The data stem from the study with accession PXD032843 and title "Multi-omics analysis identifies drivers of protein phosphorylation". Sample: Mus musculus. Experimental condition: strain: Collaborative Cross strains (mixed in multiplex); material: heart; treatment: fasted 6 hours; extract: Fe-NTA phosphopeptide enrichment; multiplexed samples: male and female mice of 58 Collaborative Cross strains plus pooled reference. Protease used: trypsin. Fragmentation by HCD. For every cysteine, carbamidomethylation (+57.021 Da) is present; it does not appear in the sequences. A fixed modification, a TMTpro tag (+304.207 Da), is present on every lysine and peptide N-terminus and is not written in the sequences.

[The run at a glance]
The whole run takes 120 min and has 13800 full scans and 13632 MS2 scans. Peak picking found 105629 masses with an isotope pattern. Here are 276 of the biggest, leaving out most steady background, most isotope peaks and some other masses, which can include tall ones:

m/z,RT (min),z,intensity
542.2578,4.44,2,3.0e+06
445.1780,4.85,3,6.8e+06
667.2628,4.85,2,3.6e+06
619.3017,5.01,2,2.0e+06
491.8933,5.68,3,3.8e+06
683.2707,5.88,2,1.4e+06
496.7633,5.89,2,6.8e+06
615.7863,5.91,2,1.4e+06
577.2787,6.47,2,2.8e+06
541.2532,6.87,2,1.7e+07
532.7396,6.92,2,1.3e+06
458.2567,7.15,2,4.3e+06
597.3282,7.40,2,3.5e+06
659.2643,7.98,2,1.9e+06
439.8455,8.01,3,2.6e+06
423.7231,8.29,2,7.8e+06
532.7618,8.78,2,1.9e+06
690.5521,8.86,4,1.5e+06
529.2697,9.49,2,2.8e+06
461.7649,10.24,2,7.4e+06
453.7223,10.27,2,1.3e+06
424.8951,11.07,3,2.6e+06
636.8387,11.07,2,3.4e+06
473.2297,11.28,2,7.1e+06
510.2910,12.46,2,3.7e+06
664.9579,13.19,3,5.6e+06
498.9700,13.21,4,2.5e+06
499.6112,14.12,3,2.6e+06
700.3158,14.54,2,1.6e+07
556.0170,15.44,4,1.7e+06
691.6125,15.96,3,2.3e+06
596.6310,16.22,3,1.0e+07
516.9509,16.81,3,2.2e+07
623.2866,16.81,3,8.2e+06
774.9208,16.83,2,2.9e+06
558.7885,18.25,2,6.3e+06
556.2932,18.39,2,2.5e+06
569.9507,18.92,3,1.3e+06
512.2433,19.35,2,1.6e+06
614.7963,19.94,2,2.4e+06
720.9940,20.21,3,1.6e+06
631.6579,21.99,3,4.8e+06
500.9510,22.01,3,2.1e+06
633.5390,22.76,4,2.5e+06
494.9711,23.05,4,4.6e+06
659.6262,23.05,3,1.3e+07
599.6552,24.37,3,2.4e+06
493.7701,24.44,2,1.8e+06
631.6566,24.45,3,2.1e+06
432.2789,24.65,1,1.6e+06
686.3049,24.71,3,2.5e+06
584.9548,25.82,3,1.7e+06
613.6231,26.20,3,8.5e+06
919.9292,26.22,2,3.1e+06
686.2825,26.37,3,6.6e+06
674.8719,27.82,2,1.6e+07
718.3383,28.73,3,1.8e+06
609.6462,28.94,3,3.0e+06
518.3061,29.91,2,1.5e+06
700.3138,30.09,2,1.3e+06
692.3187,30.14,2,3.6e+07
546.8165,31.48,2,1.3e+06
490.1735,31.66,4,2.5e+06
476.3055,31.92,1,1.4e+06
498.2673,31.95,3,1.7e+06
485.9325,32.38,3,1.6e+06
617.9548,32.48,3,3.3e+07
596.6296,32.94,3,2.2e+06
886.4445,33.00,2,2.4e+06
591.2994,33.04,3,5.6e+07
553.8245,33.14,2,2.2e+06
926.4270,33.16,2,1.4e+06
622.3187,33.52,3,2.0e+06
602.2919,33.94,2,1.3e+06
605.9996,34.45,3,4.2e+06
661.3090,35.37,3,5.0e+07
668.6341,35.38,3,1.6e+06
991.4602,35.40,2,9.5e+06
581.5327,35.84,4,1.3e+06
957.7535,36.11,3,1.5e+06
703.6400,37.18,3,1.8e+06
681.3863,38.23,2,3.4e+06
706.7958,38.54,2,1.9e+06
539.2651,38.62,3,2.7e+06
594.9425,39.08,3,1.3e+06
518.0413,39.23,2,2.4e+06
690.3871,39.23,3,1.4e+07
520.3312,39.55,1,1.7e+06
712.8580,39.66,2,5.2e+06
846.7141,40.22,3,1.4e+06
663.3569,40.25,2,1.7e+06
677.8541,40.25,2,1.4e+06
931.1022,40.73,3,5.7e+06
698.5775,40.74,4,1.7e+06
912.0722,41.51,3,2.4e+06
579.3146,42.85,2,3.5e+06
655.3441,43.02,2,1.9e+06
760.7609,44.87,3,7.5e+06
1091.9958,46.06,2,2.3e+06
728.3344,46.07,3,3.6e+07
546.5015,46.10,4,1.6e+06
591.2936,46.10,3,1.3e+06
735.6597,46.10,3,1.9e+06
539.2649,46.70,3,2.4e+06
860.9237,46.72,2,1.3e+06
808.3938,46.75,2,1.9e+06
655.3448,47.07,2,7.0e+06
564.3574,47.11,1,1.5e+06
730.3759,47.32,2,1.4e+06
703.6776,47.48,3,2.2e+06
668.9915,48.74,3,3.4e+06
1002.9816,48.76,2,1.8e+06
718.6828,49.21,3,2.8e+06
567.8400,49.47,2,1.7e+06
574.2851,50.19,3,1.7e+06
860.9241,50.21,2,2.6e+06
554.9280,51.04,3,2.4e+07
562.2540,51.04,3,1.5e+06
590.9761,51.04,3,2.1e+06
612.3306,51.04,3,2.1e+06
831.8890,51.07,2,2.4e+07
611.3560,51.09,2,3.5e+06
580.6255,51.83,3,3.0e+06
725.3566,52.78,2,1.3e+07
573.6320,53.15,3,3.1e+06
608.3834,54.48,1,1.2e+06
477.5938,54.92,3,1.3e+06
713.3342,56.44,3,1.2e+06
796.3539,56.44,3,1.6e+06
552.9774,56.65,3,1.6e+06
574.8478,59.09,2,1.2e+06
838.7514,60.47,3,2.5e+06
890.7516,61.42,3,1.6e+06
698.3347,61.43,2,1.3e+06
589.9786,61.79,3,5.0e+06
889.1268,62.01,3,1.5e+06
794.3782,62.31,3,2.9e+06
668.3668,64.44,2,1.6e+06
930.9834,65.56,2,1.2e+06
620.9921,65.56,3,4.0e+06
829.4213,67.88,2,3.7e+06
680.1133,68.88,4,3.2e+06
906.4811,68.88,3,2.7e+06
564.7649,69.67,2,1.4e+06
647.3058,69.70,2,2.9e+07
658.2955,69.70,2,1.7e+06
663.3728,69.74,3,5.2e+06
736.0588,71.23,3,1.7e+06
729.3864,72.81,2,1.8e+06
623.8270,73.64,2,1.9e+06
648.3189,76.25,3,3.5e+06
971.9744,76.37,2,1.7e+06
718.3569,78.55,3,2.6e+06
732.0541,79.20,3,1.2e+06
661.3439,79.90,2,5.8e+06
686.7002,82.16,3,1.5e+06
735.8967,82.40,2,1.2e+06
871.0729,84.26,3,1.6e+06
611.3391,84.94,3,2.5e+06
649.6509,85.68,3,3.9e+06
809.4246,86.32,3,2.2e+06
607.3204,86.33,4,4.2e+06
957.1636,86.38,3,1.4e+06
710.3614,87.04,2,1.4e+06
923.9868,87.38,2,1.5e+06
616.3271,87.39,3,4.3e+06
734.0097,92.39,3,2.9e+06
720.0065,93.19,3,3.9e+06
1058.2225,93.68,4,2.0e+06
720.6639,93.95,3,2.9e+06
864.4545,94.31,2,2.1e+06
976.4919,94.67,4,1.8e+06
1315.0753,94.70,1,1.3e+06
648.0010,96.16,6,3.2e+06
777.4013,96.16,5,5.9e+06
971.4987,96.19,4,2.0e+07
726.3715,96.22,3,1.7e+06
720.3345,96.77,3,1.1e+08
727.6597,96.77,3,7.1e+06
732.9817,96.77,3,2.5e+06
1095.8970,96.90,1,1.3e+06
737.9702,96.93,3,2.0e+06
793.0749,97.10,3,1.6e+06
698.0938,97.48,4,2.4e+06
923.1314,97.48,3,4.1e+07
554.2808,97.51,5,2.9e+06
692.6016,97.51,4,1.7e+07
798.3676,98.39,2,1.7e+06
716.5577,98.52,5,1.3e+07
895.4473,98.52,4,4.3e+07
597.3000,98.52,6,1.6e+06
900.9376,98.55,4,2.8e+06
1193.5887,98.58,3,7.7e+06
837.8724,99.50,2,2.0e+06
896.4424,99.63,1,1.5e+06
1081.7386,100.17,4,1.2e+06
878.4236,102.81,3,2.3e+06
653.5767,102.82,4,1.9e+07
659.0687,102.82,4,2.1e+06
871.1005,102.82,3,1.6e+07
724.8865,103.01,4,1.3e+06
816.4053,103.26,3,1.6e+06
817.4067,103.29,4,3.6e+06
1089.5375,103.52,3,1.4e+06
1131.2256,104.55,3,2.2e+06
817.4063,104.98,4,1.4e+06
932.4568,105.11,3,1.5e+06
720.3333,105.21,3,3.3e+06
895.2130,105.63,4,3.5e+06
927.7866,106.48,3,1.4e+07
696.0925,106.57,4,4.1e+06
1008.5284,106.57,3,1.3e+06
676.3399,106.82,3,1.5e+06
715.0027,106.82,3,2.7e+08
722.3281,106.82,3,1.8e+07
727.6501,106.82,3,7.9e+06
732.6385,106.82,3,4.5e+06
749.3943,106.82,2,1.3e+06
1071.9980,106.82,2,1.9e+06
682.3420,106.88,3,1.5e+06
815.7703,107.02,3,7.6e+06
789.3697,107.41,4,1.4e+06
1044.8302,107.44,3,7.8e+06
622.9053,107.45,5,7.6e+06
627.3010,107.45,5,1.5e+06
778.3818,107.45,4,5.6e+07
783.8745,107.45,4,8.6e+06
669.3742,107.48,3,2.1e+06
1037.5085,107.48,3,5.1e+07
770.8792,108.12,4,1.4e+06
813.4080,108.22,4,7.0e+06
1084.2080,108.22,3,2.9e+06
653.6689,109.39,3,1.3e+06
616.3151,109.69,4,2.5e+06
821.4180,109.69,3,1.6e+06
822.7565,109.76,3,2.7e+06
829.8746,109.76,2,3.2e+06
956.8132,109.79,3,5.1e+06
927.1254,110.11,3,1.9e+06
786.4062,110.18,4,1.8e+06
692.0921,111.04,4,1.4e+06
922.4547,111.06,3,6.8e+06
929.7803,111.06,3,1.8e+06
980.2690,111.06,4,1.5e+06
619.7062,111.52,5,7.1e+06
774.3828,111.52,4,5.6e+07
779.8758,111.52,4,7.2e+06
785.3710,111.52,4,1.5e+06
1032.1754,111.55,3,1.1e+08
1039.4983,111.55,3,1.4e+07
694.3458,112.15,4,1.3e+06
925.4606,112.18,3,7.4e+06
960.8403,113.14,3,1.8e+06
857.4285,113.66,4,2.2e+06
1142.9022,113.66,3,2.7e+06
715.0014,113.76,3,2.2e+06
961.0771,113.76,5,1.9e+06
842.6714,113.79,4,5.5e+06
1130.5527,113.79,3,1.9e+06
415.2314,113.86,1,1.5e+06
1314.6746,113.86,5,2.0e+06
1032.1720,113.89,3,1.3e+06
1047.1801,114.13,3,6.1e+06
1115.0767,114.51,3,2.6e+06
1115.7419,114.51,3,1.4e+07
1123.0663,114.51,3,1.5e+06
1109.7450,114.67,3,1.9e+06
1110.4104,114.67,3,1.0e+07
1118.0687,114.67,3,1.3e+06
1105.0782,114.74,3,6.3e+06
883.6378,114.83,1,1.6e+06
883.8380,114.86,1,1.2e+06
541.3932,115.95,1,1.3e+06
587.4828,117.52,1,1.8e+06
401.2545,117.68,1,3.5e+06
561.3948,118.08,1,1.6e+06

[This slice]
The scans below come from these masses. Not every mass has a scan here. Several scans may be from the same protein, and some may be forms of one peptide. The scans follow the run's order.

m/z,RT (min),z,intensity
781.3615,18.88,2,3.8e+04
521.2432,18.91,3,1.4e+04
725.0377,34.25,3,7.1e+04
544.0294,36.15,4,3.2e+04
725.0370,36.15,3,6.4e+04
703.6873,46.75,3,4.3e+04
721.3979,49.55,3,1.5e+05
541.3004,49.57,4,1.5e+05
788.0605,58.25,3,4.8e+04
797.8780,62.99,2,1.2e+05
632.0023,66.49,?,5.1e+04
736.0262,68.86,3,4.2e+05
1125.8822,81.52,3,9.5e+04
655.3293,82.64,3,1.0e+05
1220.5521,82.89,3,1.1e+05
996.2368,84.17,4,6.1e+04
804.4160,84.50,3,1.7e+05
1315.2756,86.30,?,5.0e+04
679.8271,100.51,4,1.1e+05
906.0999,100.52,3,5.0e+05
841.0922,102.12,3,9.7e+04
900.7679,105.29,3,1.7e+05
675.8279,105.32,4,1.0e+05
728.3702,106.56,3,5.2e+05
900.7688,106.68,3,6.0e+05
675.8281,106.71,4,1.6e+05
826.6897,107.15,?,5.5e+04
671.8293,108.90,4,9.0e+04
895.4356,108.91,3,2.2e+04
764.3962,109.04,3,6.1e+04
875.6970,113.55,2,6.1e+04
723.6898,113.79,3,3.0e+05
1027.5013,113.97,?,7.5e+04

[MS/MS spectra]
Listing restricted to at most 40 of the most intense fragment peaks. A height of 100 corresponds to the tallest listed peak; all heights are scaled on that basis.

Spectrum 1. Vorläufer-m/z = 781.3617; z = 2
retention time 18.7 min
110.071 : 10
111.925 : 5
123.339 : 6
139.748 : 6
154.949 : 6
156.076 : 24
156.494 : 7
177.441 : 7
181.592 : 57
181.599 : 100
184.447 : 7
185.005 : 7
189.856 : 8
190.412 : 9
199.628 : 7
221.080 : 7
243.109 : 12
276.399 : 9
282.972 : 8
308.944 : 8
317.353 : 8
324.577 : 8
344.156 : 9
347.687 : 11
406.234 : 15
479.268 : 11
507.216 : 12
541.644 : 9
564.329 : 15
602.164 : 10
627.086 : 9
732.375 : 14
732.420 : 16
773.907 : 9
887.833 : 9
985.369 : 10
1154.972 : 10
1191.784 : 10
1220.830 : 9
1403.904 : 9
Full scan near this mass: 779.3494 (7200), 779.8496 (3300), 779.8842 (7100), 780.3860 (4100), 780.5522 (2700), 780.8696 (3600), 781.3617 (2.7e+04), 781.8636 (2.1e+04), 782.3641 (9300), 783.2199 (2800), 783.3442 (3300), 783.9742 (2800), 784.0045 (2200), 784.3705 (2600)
Interpretation: SATVS[+79.9663]PQYTSH
Probability correct: 0.99
From: Sorbin and SH3 domain containing 1 (Sorbs1, A0A5F8MPJ2)
Fragment ions: immonium H at 110.071 | y(1) at 156.076 | y(2) at 243.109 | y(3) at 344.156 | y(4) at 507.216 | b(3) at 564.329 | p-H3PO4²⁺ at 732.375 | b(5)-H3PO4 at 732.420

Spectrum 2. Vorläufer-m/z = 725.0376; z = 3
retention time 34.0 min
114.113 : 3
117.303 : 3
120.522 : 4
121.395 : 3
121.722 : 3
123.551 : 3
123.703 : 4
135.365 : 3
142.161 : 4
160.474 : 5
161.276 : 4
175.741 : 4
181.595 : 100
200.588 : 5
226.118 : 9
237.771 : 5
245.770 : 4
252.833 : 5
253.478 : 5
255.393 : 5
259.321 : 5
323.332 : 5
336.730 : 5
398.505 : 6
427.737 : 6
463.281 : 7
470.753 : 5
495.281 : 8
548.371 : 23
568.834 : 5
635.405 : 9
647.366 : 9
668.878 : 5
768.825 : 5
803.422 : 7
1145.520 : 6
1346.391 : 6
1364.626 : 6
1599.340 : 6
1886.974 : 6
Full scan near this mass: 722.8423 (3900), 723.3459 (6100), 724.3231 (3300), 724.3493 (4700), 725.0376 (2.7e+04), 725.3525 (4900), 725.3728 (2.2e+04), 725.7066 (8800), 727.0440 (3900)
Interpretation: GTPSSS[+79.9663]PVSPQESPK
Probability correct: 0.50
Could also be: GTPSSSPVS[+79.9663]PQESPK (prob. 0.20); GTPSS[+79.9663]SPVSPQESPK (prob. 0.15)
From: Sorbin and SH3 domain containing 1 (Sorbs1, A0A5F8MPJ2)
Fragment ions (first sequence): b(2) at 463.281 | y(6)²⁺ at 495.281 | y(2) at 548.371 | y(3) at 635.405 | b(4) at 647.366 | b(6)-H3PO4 at 803.422

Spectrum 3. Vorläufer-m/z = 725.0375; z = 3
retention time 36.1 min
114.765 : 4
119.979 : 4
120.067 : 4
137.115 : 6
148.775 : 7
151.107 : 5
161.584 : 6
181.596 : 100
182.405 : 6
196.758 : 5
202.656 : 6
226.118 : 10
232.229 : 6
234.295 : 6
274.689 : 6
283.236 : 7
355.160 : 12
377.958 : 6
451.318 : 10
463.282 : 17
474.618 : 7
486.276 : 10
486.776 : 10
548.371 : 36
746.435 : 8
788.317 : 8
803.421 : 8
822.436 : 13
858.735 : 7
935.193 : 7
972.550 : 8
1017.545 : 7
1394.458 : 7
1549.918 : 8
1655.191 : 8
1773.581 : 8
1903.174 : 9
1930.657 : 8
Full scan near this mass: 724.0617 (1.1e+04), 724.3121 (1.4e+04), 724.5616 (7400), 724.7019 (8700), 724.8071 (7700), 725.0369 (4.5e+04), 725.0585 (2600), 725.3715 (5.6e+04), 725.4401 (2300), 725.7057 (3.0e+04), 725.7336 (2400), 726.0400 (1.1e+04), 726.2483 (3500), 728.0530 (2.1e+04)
Interpretation: GTPSSSPVSPQES[+79.9663]PK
Probability correct: 0.85
From: Sorbin and SH3 domain containing 1 (Sorbs1, A0A5F8MPJ2)
Fragment ions: y(2)²⁺ at 274.689 | int. PQE at 355.160 | y(1) at 451.318 | b(2) at 463.282 | y(6)-H3PO4²⁺ at 486.276 | y(6)-H3PO4²⁺ iso1 at 486.776 | y(2) at 548.371 | y(4)-H3PO4 at 746.435 | b(6)-H2O at 803.421 | b(8) at 1017.545

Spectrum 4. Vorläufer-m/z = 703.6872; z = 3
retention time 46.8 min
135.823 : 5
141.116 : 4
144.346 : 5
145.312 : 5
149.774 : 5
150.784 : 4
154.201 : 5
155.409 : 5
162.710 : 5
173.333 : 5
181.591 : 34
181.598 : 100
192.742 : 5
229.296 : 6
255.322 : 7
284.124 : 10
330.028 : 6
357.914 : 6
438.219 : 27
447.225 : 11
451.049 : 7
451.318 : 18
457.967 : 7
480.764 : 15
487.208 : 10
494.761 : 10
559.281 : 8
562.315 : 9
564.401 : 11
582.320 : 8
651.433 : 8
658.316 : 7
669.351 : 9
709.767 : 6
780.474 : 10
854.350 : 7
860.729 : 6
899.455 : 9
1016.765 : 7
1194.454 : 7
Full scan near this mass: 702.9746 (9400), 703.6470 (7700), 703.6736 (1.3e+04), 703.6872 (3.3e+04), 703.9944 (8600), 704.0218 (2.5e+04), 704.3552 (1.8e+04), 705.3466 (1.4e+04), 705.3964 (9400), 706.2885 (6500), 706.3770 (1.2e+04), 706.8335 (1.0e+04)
Interpretation: YNSHS[+79.9663]LENESIK
Probability correct: 0.95
From: Myotubularin (Mtm1, Q9Z2C5)
Fragment ions: b(5)-H3PO4²⁺ at 438.219 | y(1) at 451.318 | b(5)²⁺ at 487.208 | b(6)-H3PO4²⁺ at 494.761 | b(7)-H3PO4²⁺ at 559.281 | y(2) at 564.401 | b(2) at 582.320 | y(3) at 651.433 | b(3) at 669.351 | y(4) at 780.474

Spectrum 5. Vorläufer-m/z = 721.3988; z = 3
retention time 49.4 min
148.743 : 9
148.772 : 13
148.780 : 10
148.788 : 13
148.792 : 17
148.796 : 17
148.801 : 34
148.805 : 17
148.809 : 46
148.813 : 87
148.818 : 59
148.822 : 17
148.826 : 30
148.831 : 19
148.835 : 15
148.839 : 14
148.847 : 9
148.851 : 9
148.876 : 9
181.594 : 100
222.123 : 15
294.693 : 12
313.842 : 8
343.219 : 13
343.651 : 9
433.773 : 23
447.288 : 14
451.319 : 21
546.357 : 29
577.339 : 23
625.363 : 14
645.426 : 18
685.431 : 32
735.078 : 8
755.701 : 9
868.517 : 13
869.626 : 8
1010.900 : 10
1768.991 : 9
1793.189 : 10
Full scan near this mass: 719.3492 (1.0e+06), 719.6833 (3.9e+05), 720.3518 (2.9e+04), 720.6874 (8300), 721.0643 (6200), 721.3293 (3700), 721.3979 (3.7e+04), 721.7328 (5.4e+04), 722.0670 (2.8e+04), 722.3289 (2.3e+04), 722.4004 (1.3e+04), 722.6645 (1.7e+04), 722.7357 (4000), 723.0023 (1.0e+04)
Interpretation: AAVVTS[+79.9663]PPPTTAPHK
Probability correct: 0.90
Could also be: AAVVT[+79.9663]SPPPTTAPHK (prob. 0.10)
From: Alpha-adducin (Add1, Q9QYC0)
Fragment ions (first sequence): y(2)²⁺ at 294.693 | y(3)²⁺ at 343.219 | b(2) at 447.288 | y(1) at 451.319 | b(3) at 546.357 | y(9)²⁺ at 625.363 | b(4) at 645.426 | y(3) at 685.431

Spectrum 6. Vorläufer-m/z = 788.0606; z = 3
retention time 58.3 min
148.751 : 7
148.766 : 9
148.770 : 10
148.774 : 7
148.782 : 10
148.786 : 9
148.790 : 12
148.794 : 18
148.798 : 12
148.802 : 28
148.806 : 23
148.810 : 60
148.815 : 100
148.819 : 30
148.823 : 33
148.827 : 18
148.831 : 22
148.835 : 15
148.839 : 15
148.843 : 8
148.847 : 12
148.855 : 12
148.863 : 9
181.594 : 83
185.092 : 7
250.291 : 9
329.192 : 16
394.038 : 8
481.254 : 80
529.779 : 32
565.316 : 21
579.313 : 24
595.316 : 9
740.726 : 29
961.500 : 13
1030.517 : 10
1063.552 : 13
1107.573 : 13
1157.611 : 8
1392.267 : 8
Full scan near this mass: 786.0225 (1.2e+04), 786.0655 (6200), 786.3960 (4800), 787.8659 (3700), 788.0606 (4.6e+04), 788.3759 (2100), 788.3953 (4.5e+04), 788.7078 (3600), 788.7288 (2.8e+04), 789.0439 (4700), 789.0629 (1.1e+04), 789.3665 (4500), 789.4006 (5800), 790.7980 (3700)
Interpretation: RAGEQDPVPTPAELTS[+79.9663]PGR
Probability correct: 0.45
Could also be: RAGEQDPVPT[+79.9663]PAELTSPGR (prob. 0.10); RAGEQDPVPTPAELT[+79.9663]SPGR (prob. 0.05)
From: Sorbin and SH3 domain containing 1 (Sorbs1, A0A5F8MPJ2), if the peptide is right
Fragment ions (first sequence): y(3) at 329.192 | b(6)²⁺ at 481.254 | b(7)²⁺ at 529.779 | b(8)²⁺ at 579.313 | b(6) at 961.500 | y(11)-H3PO4 at 1107.573 | b(8) at 1157.611

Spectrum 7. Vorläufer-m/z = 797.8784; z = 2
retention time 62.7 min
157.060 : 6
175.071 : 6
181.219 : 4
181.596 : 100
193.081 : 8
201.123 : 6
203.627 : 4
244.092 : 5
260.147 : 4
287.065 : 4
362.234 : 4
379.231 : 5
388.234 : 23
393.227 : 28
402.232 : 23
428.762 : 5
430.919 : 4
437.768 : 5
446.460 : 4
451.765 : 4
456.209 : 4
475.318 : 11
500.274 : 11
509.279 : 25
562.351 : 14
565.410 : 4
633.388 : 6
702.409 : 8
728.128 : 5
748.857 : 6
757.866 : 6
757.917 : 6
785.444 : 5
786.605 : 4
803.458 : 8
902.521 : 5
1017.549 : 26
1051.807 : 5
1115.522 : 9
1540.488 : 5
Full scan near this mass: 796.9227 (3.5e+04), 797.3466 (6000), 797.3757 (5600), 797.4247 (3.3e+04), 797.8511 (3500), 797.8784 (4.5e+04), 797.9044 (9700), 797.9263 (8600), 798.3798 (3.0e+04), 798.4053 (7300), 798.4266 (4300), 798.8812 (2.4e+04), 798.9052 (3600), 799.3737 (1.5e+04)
Interpretation: GLSAS[+79.9663]TVDLSSSS
Probability correct: 0.85
Could also be: GLSAST[+79.9663]VDLSSSS (prob. 0.10)
From: Kinesin light chain 4 (Klc4, Q9DBS5)
Fragment ions (first sequence): y(2)-H2O at 175.071 | y(2) at 193.081 | b(1) at 362.234 | b(2) at 475.318 | b(3) at 562.351 | b(4) at 633.388 | b(5)-H3PO4 at 702.409 | b(6)-H3PO4 at 803.458 | b(7)-H3PO4 at 902.521 | b(8)-H3PO4 at 1017.549 | b(8) at 1115.522

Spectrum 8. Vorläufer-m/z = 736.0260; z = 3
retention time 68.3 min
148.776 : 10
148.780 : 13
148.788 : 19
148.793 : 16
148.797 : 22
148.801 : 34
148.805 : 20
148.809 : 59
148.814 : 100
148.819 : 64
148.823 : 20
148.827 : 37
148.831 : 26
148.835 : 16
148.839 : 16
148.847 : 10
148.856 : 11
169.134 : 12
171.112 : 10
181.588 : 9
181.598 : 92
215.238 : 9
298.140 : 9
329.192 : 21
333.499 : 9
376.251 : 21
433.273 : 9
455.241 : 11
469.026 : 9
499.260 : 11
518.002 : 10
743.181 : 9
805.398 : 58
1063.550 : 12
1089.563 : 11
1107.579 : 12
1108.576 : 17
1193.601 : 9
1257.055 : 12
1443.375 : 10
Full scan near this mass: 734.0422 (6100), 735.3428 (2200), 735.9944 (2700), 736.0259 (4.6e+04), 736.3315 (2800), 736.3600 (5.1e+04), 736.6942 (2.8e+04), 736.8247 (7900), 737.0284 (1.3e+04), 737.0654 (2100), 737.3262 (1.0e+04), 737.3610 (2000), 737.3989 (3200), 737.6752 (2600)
Interpretation: AGEQDPVPTPAELTS[+79.9663]PGR
Probability correct: 0.75
Could also be: AGEQDPVPTPAELT[+79.9663]SPGR (prob. 0.10)
From: Sorbin and SH3 domain containing 1 (Sorbs1, A0A5F8MPJ2)
Fragment ions (first sequence): y(3) at 329.192 | b(1) at 376.251 | b(2) at 433.273 | y(9)-H3PO4²⁺ at 455.241 | y(5)-H3PO4 at 499.260 | b(5) at 805.398 | y(11)-H3PO4 at 1107.579

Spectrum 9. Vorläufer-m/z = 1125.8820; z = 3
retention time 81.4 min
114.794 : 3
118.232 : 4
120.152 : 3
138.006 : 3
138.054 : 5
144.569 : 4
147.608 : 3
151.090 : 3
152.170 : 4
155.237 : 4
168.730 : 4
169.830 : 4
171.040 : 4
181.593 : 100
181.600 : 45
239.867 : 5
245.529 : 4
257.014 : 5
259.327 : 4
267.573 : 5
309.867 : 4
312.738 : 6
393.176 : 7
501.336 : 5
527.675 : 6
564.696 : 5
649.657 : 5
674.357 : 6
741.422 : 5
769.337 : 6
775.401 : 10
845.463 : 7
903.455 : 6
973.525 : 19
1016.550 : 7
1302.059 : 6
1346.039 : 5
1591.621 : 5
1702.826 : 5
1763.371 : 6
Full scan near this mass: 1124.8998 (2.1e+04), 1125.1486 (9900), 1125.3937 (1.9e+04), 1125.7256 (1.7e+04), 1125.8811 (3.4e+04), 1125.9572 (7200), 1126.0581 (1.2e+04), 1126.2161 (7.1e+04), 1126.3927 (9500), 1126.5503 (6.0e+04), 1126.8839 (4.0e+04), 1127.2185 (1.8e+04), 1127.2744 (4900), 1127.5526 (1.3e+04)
Interpretation: PVQDTQPPES[+79.9663]PVENSEQLLQTNSGAVAR
Probability correct: 0.75
Could also be: PVQDTQPPESPVENS[+79.9663]EQLLQTNSGAVAR (prob. 0.15)
From: Mitochondrial antiviral-signaling protein (Mavs, Q8VCF0)
Fragment ions (first sequence): b(2) at 501.336 | y(7) at 674.357 | y(8) at 775.401 | b(5) at 845.463 | y(9) at 903.455 | b(6) at 973.525 | y(10) at 1016.550

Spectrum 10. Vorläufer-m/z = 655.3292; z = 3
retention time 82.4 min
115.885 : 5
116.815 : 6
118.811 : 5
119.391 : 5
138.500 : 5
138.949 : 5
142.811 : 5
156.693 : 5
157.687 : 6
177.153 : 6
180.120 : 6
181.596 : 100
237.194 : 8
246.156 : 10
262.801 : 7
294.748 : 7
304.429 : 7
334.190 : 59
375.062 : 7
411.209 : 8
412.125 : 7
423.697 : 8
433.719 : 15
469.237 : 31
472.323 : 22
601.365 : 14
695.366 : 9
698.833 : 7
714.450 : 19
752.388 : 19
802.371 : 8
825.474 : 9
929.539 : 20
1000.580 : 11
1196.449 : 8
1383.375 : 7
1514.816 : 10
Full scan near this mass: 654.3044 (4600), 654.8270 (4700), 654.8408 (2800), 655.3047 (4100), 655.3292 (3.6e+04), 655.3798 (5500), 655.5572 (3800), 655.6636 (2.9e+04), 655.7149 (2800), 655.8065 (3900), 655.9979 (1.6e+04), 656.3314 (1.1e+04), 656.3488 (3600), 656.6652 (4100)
Interpretation: S[+79.9663]YSAGNASQLELLAR
Probability correct: 0.55
Could also be: SYS[+79.9663]AGNASQLELLAR (prob. 0.45)
From: KN motif and ankyrin repeat domains 1 (Kank1, E9Q238)
Fragment ions (first sequence): y(2) at 246.156 | y(4) at 472.323 | y(5) at 601.365 | b(4)-H3PO4 at 695.366 | y(6) at 714.450 | b(5)-H3PO4 at 752.388 | y(7)-NH3 at 825.474 | y(8) at 929.539 | y(9) at 1000.580

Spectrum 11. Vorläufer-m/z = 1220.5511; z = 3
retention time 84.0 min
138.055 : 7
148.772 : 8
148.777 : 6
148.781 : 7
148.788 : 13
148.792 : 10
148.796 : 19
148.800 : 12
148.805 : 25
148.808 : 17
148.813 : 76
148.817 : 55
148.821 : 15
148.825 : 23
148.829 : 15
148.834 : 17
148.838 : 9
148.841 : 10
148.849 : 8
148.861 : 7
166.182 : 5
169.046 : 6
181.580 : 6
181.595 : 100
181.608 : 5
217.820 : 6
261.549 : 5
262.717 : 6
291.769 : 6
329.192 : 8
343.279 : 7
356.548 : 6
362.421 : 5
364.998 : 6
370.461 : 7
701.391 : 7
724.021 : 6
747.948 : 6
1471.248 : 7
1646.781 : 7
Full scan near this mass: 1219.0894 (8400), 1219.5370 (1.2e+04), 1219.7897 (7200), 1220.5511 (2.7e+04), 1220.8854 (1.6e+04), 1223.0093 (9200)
Interpretation: no reliable match

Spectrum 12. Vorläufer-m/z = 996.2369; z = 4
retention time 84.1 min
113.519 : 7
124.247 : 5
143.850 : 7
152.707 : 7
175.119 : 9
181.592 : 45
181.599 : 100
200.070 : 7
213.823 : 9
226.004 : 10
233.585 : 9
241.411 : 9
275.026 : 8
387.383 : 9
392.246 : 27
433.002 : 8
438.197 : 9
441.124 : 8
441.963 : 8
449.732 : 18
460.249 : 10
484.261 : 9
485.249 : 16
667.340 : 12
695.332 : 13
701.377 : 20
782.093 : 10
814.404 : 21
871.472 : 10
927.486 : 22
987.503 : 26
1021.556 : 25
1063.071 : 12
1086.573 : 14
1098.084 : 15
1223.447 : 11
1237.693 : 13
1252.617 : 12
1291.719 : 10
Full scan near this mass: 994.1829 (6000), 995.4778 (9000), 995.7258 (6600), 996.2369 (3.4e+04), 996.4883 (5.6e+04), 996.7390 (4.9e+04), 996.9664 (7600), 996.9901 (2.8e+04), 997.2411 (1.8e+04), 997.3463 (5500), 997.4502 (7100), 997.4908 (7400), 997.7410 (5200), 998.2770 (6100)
Interpretation: SPPDQSAVPNT[+79.9663]PPST[+79.9663]PVKLEEDLPQEPTSR
Probability correct: 0.60
Could also be: SPPDQSAVPNTPPS[+79.9663]T[+79.9663]PVKLEEDLPQEPTSR (prob. 0.20); SPPDQSAVPNT[+79.9663]PPS[+79.9663]TPVKLEEDLPQEPTSR (prob. 0.05)
From: Alpha-adducin (Add1, Q9QYC0)
Fragment ions (first sequence): y(1) at 175.119 | b(1) at 392.246 | int. PPDQ at 438.197 | y(4) at 460.249 | b(4) at 701.377 | y(7) at 814.404 | y(8) at 927.486 | b(7) at 987.503 | y(15)²⁺ at 1021.556 | y(16)-H3PO4²⁺ at 1063.071 | b(8) at 1086.573

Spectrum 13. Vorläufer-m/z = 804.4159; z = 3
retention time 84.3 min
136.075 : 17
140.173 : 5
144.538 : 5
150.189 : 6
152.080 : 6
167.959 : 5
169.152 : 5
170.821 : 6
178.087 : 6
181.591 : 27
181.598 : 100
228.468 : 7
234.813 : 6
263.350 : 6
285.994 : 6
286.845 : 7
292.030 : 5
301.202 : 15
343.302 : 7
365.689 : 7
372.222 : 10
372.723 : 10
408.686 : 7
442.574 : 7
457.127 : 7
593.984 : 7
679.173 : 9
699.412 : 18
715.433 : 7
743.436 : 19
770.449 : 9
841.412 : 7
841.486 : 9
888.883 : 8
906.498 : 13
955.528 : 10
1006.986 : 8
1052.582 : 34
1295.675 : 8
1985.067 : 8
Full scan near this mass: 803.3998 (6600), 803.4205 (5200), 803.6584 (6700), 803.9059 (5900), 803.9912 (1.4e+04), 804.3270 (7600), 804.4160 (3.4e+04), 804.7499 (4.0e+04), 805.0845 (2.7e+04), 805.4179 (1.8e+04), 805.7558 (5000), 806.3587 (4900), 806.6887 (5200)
Interpretation: AAS[+79.9663]LNYLNQPNAAPLQVSR
Probability correct: 0.90
From: Kinesin light chain 4 (Klc4, Q9DBS5)
Fragment ions: immonium Y at 136.075 | y(6) at 699.412 | b(5)-H3PO4 at 743.436 | y(7) at 770.449 | b(5) at 841.412 | y(8) at 841.486 | b(6)-H3PO4 at 906.498 | y(9) at 955.528 | y(10) at 1052.582

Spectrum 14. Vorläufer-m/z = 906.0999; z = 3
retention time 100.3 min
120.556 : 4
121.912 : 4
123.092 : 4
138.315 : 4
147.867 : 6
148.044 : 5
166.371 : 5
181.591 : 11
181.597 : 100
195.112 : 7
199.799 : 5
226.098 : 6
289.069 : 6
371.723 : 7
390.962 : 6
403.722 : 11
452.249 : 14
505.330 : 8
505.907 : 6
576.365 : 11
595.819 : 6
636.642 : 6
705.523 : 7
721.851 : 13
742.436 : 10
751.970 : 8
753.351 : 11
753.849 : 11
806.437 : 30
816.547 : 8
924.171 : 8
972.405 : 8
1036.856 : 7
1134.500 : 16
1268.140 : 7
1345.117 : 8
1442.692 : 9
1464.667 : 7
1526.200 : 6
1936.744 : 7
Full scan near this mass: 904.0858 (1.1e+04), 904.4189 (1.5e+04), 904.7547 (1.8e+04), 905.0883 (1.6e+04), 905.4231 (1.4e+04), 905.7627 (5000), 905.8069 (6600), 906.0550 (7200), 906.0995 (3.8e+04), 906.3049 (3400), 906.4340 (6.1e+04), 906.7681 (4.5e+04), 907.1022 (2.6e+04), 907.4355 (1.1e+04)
Interpretation: SLAM[+15.9949]T[+79.9663]PPLPPLPEASVYDM[+15.9949]DR
Probability correct: 0.90
From: Sorbin and SH3 domain containing 1 (Sorbs1, A0A5F8MPJ2)
Fragment ions: b(2) at 505.330 | b(3) at 576.365 | y(13)²⁺ at 753.351 | y(13)²⁺ iso1 at 753.849 | b(5)-H3PO4 at 806.437 | y(8) at 972.405 | y(10)-CH4SO at 1134.500

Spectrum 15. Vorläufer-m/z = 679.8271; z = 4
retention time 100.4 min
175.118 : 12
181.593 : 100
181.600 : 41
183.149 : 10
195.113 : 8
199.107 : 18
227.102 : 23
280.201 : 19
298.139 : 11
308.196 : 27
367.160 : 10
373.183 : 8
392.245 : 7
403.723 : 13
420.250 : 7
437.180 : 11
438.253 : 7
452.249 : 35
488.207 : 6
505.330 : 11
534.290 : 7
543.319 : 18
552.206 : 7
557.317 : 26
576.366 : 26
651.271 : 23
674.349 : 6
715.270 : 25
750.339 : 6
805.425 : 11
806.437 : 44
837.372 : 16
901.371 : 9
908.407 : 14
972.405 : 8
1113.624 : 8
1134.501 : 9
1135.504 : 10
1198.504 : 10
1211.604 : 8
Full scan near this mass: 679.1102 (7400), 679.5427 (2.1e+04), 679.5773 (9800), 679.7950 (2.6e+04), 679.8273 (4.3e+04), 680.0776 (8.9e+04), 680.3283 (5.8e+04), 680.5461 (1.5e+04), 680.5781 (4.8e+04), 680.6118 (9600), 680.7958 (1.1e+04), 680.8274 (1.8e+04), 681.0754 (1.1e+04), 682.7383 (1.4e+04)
Same neutral mass as scan 14, in a different charge state and at about the same time. The peaks in common include scan 14's b(2), b(3) and y(8).
Interpretation: SLAM[+15.9949]T[+79.9663]PPLPPLPEASVYDM[+15.9949]DR
Probability correct: 0.99
From: Sorbin and SH3 domain containing 1 (Sorbs1, A0A5F8MPJ2)
Fragment ions: y(1) at 175.118 | int. PEA at 298.139 | int. PPL at 308.196 | y(3)-CH4SO at 373.183 | b(1) at 392.245 | y(3) at 437.180 | y(4)-CH4SO at 488.207 | b(2) at 505.330 | int. PPLPE at 534.290 | y(4) at 552.206 | b(3) at 576.366 | y(5)-CH4SO at 651.271 | y(5) at 715.270 | y(6)-CH4SO at 750.339 | b(5)-H3PO4 at 806.437 | y(7)-CH4SO at 837.372 | y(7) at 901.371 | y(8)-CH4SO at 908.407 | y(8) at 972.405 | b(8)-H3PO4 at 1113.624 | y(10)-CH4SO at 1134.501 | y(10)-CH4SO iso1 at 1135.504 | y(10) at 1198.504 | b(8) at 1211.604

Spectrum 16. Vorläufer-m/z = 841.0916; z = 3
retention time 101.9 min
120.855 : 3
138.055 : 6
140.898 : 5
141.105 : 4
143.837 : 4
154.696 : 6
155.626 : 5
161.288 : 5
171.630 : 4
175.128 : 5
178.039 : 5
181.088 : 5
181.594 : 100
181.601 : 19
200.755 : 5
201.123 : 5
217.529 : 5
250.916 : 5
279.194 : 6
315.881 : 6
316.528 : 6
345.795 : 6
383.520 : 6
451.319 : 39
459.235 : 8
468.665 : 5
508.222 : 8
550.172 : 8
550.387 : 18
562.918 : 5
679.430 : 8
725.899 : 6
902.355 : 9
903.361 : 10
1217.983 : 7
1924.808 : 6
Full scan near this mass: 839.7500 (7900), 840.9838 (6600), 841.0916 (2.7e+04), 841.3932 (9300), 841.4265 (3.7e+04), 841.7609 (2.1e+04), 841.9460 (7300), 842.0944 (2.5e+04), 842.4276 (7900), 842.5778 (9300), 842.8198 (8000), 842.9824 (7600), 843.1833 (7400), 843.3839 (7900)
Interpretation: NS[+79.9663]DSNLLSLDGLDNEVK
Probability correct: 0.50
Could also be: NSDS[+79.9663]NLLSLDGLDNEVK (prob. 0.40)
From: Trafficking protein particle complex 8 (Trappc8, A0A286YCX6)
Fragment ions (first sequence): y(1) at 451.319 | y(2) at 550.387 | y(3) at 679.430 | b(5) at 902.355 | b(5) iso1 at 903.361

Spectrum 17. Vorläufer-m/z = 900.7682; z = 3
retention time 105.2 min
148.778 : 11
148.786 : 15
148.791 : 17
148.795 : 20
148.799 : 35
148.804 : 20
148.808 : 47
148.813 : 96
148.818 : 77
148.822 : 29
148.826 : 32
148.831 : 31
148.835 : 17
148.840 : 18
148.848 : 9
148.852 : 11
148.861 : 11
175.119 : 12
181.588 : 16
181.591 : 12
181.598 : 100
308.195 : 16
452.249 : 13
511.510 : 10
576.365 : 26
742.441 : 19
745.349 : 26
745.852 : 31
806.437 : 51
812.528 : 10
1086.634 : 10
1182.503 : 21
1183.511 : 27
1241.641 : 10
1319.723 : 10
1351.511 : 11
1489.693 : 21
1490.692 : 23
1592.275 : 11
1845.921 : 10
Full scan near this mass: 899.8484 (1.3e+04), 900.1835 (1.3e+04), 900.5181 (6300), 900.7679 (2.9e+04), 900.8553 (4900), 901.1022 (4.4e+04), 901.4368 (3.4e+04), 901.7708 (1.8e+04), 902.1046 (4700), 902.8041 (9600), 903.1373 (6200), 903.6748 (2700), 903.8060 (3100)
Against scan 15, this peptide measures about 16.00 Da lighter. The peaks in common include scan 15's b(3) and y(1). Moved by the same mass: scan 15's y(10) to 1182.503.
Interpretation: SLAM[+15.9949]T[+79.9663]PPLPPLPEASVYDMDR
Probability correct: 0.90
From: Sorbin and SH3 domain containing 1 (Sorbs1, A0A5F8MPJ2)
Fragment ions: y(1) at 175.119 | b(3) at 576.365 | y(13)²⁺ at 745.349 | y(13)²⁺ iso1 at 745.852 | b(5)-H3PO4 at 806.437 | y(10) at 1182.503 | y(10) iso1 at 1183.511 | y(13) at 1489.693 | y(13) iso1 at 1490.692

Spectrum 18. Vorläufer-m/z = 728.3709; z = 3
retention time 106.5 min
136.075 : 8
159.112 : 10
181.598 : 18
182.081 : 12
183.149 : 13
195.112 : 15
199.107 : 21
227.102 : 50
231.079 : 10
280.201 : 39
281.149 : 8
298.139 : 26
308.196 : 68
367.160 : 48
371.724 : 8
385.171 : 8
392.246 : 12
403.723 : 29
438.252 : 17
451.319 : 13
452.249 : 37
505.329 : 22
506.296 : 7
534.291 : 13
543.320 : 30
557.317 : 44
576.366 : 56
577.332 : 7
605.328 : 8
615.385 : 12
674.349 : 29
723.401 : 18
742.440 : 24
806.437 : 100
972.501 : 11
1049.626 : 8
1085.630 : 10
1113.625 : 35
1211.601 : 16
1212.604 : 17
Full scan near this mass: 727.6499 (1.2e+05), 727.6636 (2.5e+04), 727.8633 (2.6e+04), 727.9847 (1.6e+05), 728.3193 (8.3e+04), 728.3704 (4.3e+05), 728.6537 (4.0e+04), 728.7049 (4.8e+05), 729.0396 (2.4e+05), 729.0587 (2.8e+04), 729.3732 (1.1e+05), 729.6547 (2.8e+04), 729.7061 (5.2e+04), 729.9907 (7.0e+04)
Compared with scan 15, this peptide measures about 533.19 Da lighter. The peaks in common include scan 15's b(1), b(2), b(3) and b(8). Shifted by that mass: that scan's y(5) to 182.081 (y(1) here).
Interpretation: SLAM[+15.9949]T[+79.9663]PPLPPLPEASVY
Probability correct: 0.99
From: Sorbin and SH3 domain containing 1 (Sorbs1, A0A5F8MPJ2)
Fragment ions: immonium Y at 136.075 | y(1) at 182.081 | y(2) at 281.149 | int. PEA at 298.139 | int. PPL at 308.196 | int. PEAS at 385.171 | b(1) at 392.246 | b(2) at 505.329 | int. PPLPE at 534.291 | b(3) at 576.366 | int. PPLPEA at 605.328 | int. PPLPPL at 615.385 | b(4) at 723.401 | b(5)-H3PO4 at 806.437 | y(9) at 972.501 | b(8)-H3PO4 at 1113.625 | b(8) at 1211.601 | b(8) iso1 at 1212.604

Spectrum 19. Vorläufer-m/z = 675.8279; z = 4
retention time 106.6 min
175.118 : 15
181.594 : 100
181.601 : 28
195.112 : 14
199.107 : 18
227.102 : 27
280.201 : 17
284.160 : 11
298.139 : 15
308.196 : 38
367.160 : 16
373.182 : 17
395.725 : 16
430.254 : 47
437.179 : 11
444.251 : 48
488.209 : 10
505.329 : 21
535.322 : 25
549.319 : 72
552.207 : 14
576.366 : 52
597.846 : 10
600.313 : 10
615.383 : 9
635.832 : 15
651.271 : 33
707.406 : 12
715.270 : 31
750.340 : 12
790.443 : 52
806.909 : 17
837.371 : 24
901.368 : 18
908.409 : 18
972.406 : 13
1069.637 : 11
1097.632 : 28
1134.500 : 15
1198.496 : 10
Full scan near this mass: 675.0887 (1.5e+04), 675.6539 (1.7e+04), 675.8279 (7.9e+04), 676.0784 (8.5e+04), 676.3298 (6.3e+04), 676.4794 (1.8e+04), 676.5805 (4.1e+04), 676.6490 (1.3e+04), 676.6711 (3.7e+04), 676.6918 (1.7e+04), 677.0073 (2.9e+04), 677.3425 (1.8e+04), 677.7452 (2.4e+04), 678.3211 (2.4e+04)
Against scan 14, this peptide measures about 16.00 Da lighter. Shared peaks include that scan's b(2), b(3) and y(8).
Interpretation: SLAMT[+79.9663]PPLPPLPEASVYDM[+15.9949]DR
Probability correct: 0.99
From: Sorbin and SH3 domain containing 1 (Sorbs1, A0A5F8MPJ2)
Fragment ions: y(1) at 175.118 | int. PEA at 298.139 | int. PPL at 308.196 | y(3)-CH4SO at 373.182 | y(3) at 437.179 | y(4)-CH4SO at 488.209 | b(2) at 505.329 | y(4) at 552.207 | b(3) at 576.366 | int. PPLPPL at 615.383 | y(5)-CH4SO at 651.271 | b(4) at 707.406 | y(5) at 715.270 | y(6)-CH4SO at 750.340 | b(5)-H3PO4 at 790.443 | y(7)-CH4SO at 837.371 | y(7) at 901.368 | y(8)-CH4SO at 908.409 | y(8) at 972.406 | b(8)-H3PO4 at 1097.632 | y(10)-CH4SO at 1134.500 | y(10) at 1198.496

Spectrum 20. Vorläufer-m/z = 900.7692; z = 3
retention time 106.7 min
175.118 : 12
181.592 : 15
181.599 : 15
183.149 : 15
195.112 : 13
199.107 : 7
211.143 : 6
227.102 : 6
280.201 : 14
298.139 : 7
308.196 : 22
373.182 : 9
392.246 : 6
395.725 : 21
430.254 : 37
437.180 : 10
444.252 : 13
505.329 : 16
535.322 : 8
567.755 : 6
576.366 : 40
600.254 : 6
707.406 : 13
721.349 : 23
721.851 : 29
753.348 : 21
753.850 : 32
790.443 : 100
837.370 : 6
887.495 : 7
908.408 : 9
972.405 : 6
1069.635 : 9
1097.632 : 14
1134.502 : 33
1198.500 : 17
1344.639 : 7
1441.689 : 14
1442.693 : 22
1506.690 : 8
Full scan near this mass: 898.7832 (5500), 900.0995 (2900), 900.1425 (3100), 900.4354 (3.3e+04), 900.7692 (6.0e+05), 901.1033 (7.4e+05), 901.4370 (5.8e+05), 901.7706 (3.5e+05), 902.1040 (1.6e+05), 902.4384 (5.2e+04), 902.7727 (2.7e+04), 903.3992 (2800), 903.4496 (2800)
Same neutral mass as scan 19, in a different charge state and at about the same time. Recurring here: that scan's b(2), b(3), b(4), y(1), y(3), y(8) and y(10).
Interpretation: SLAMT[+79.9663]PPLPPLPEASVYDM[+15.9949]DR
Probability correct: 0.99
From: Sorbin and SH3 domain containing 1 (Sorbs1, A0A5F8MPJ2)
Fragment ions: y(1) at 175.118 | int. PEA at 298.139 | int. PPL at 308.196 | y(3)-CH4SO at 373.182 | b(1) at 392.246 | y(3) at 437.180 | b(2) at 505.329 | b(3) at 576.366 | b(4) at 707.406 | y(13)-CH4SO²⁺ at 721.349 | y(13)-CH4SO²⁺ iso1 at 721.851 | y(13)²⁺ at 753.348 | y(13)²⁺ iso1 at 753.850 | b(5)-H3PO4 at 790.443 | y(7)-CH4SO at 837.370 | b(6)-H3PO4 at 887.495 | y(8)-CH4SO at 908.408 | y(8) at 972.405 | b(8)-H3PO4 at 1097.632 | y(10)-CH4SO at 1134.502 | y(10) at 1198.500 | y(12)-CH4SO at 1344.639 | y(13)-CH4SO at 1441.689 | y(13)-CH4SO iso1 at 1442.693

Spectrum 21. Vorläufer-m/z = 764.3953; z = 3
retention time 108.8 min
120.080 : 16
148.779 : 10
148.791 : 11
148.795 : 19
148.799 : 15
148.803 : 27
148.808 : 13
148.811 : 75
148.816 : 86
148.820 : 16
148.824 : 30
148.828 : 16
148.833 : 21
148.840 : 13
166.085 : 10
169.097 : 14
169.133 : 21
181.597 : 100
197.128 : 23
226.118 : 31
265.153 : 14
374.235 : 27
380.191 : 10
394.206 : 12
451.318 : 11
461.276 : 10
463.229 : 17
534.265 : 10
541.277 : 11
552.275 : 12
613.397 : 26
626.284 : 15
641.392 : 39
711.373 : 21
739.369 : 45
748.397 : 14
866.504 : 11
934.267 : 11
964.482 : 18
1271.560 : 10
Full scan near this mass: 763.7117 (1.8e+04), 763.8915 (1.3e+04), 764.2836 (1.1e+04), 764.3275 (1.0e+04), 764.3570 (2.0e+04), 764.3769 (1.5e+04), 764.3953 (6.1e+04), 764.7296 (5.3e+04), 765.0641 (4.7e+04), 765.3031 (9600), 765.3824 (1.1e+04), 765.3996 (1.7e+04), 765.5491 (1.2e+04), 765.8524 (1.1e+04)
Interpretation: S[+79.9663]PGLPQPAFPPGQTAPVVF
Probability correct: 0.90
From: Eukaryotic translation initiation factor 4 gamma 1 (Eif4g1, Q6NZJ6)
Fragment ions: immonium F at 120.080 | y(1) at 166.085 | y(2) at 265.153 | int. PPGQ at 380.191 | int. PQPA at 394.206 | y(4) at 461.276 | int. PQPAF at 541.277 | int. PPGQTA at 552.275 | b(3) at 626.284 | b(4)-H3PO4 at 641.392 | a(4) at 711.373 | b(4) at 739.369 | b(6)-H3PO4 at 866.504 | b(6) at 964.482

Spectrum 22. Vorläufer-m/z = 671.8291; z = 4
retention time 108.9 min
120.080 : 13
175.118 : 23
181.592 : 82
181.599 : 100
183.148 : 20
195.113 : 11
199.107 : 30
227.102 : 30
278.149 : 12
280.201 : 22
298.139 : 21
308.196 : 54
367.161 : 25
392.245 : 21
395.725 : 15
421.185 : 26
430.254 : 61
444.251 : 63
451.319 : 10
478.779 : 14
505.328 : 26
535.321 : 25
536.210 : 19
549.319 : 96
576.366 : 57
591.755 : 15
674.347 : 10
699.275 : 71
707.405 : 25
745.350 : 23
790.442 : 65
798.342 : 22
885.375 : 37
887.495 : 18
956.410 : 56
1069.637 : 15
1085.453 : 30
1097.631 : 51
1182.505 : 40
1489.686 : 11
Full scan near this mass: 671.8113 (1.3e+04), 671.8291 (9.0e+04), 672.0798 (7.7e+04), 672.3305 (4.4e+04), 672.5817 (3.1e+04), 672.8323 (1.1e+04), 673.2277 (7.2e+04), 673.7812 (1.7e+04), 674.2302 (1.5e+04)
Compared with scan 19, the neutral mass is about 16.00 Da lighter. The peaks in common include scan 19's b(2), b(3), b(4) and y(1). Moved by the same mass: that scan's y(3) to 421.185, y(4) to 536.210, y(5) to 699.275, y(7) to 885.375, y(8) to 956.410.
Interpretation: SLAMT[+79.9663]PPLPPLPEASVYDMDR
Probability correct: 0.99
From: Sorbin and SH3 domain containing 1 (Sorbs1, A0A5F8MPJ2)
Fragment ions: y(1) at 175.118 | int. PP at 195.113 | int. PE-CO at 199.107 | int. PE at 227.102 | int. PEA at 298.139 | int. PPL at 308.196 | b(1) at 392.245 | y(3) at 421.185 | b(2) at 505.328 | y(4) at 536.210 | b(3) at 576.366 | y(10)²⁺ at 591.755 | y(5) at 699.275 | b(4) at 707.405 | y(13)²⁺ at 745.350 | b(5)-H3PO4 at 790.442 | y(6) at 798.342 | y(7) at 885.375 | b(6)-H3PO4 at 887.495 | y(8) at 956.410 | y(9) at 1085.453 | b(8)-H3PO4 at 1097.631 | y(10) at 1182.505 | y(13) at 1489.686

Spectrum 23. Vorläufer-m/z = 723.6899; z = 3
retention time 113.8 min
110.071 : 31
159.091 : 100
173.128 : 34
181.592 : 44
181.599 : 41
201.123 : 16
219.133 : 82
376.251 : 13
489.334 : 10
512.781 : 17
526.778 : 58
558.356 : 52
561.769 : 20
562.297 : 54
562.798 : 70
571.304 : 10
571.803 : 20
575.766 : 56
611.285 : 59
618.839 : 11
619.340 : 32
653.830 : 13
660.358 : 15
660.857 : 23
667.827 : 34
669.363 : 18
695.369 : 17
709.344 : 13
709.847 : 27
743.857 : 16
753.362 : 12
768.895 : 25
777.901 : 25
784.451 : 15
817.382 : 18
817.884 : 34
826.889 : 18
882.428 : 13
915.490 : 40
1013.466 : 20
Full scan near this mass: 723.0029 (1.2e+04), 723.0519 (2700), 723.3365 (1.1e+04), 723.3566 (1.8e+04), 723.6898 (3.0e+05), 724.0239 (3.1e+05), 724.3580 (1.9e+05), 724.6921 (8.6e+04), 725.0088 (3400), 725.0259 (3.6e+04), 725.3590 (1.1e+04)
Interpretation: ALS[+79.9663]PEMHAITSEWISL
Probability correct: 0.99
From: Sorbin and SH3 domain containing 1 (Sorbs1, A0A5F8MPJ2)
Fragment ions: immonium H at 110.071 | immonium W at 159.091 | y(2)-H2O at 201.123 | y(2) at 219.133 | b(1) at 376.251 | b(2) at 489.334 | b(7)-H3PO4²⁺ at 526.778 | b(3)-H3PO4 at 558.356 | b(8)-H3PO4²⁺ at 562.297 | b(8)-H3PO4²⁺ iso1 at 562.798 | b(7)²⁺ at 575.766 | b(8)²⁺ at 611.285 | b(9)-H3PO4²⁺ at 618.839 | b(9)²⁺ at 667.827 | b(10)-H3PO4²⁺ at 669.363 | b(10)-H2O²⁺ at 709.344 | b(5)-H3PO4 at 784.451 | b(12)-H2O²⁺ at 817.382 | b(12)-H2O²⁺ iso1 at 817.884 | b(5) at 882.428 | b(6)-H3PO4 at 915.490 | b(6) at 1013.466

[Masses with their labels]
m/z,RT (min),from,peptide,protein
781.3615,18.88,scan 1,SATVS[+79.9663]PQYTSH,Sorbs1
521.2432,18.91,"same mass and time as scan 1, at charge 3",SATVS[+79.9663]PQYTSH,Sorbs1
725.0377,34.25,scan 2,GTPSSS[+79.9663]PVSPQESPK (site uncertain),Sorbs1
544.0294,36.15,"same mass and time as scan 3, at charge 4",GTPSSSPVSPQES[+79.9663]PK,Sorbs1
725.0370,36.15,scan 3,GTPSSSPVSPQES[+79.9663]PK,Sorbs1
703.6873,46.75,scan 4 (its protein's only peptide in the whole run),YNSHS[+79.9663]LENESIK,Mtm1 (rests on one peptide)
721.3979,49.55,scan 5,AAVVTS[+79.9663]PPPTTAPHK (site uncertain),Add1
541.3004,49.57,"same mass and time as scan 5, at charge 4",AAVVTS[+79.9663]PPPTTAPHK (site uncertain),Add1
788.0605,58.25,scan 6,RAGEQDPVPTPAELTS[+79.9663]PGR (only a guess),"Sorbs1, if the peptide is right"
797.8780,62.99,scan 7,GLSAS[+79.9663]TVDLSSSS (site uncertain),Klc4
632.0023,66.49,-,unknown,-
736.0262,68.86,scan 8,AGEQDPVPTPAELTS[+79.9663]PGR (site uncertain),Sorbs1
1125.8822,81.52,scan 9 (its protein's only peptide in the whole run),PVQDTQPPES[+79.9663]PVENSEQLLQTNSGAVAR (site uncertain),Mavs (rests on one peptide)
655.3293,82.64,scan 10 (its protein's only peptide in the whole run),S[+79.9663]YSAGNASQLELLAR (site uncertain),Kank1 (rests on one peptide)
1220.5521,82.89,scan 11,unknown,-
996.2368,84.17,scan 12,SPPDQSAVPNT[+79.9663]PPST[+79.9663]PVKLEEDLPQEPTSR (site uncertain),Add1
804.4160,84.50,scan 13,AAS[+79.9663]LNYLNQPNAAPLQVSR,Klc4
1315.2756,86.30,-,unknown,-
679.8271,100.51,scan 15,SLAM[+15.9949]T[+79.9663]PPLPPLPEASVYDM[+15.9949]DR,Sorbs1
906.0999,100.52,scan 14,SLAM[+15.9949]T[+79.9663]PPLPPLPEASVYDM[+15.9949]DR,Sorbs1
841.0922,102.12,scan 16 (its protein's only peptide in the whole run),NS[+79.9663]DSNLLSLDGLDNEVK (site uncertain),Trappc8 (rests on one peptide)
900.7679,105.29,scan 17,SLAM[+15.9949]T[+79.9663]PPLPPLPEASVYDMDR,Sorbs1
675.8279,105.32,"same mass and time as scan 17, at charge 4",SLAM[+15.9949]T[+79.9663]PPLPPLPEASVYDMDR,Sorbs1
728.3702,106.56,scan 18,SLAM[+15.9949]T[+79.9663]PPLPPLPEASVY,Sorbs1
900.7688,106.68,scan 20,SLAMT[+79.9663]PPLPPLPEASVYDM[+15.9949]DR,Sorbs1
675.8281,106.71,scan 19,SLAMT[+79.9663]PPLPPLPEASVYDM[+15.9949]DR,Sorbs1
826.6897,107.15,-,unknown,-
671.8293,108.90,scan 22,SLAMT[+79.9663]PPLPPLPEASVYDMDR,Sorbs1
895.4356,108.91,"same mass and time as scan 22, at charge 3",SLAMT[+79.9663]PPLPPLPEASVYDMDR,Sorbs1
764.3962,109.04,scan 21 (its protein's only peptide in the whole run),S[+79.9663]PGLPQPAFPPGQTAPVVF,Eif4g1 (rests on one peptide)
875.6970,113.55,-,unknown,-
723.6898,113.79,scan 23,ALS[+79.9663]PEMHAITSEWISL,Sorbs1
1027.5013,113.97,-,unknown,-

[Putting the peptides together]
- Scans 1, 2, 3, 8, 14, 15, 17, 18, 19, 20, 22 and 23: 6 peptides of Sorbin and SH3 domain containing 1 (Sorbs1, A0A5F8MPJ2). These scans cover residues 50-64, 296-313, 853-863, 880-895 and 904-924 of its 1189 residues. Scan 6 may belong here too.
- Scans 5 and 12: 2 peptides of Alpha-adducin (Add1, Q9QYC0). These scans cover residues 7-21 and 600-629 of its 735 residues.
- Scans 7 and 13: 2 peptides of Kinesin light chain 4 (Klc4, Q9DBS5). These scans cover residues 588-619 of its 619 residues.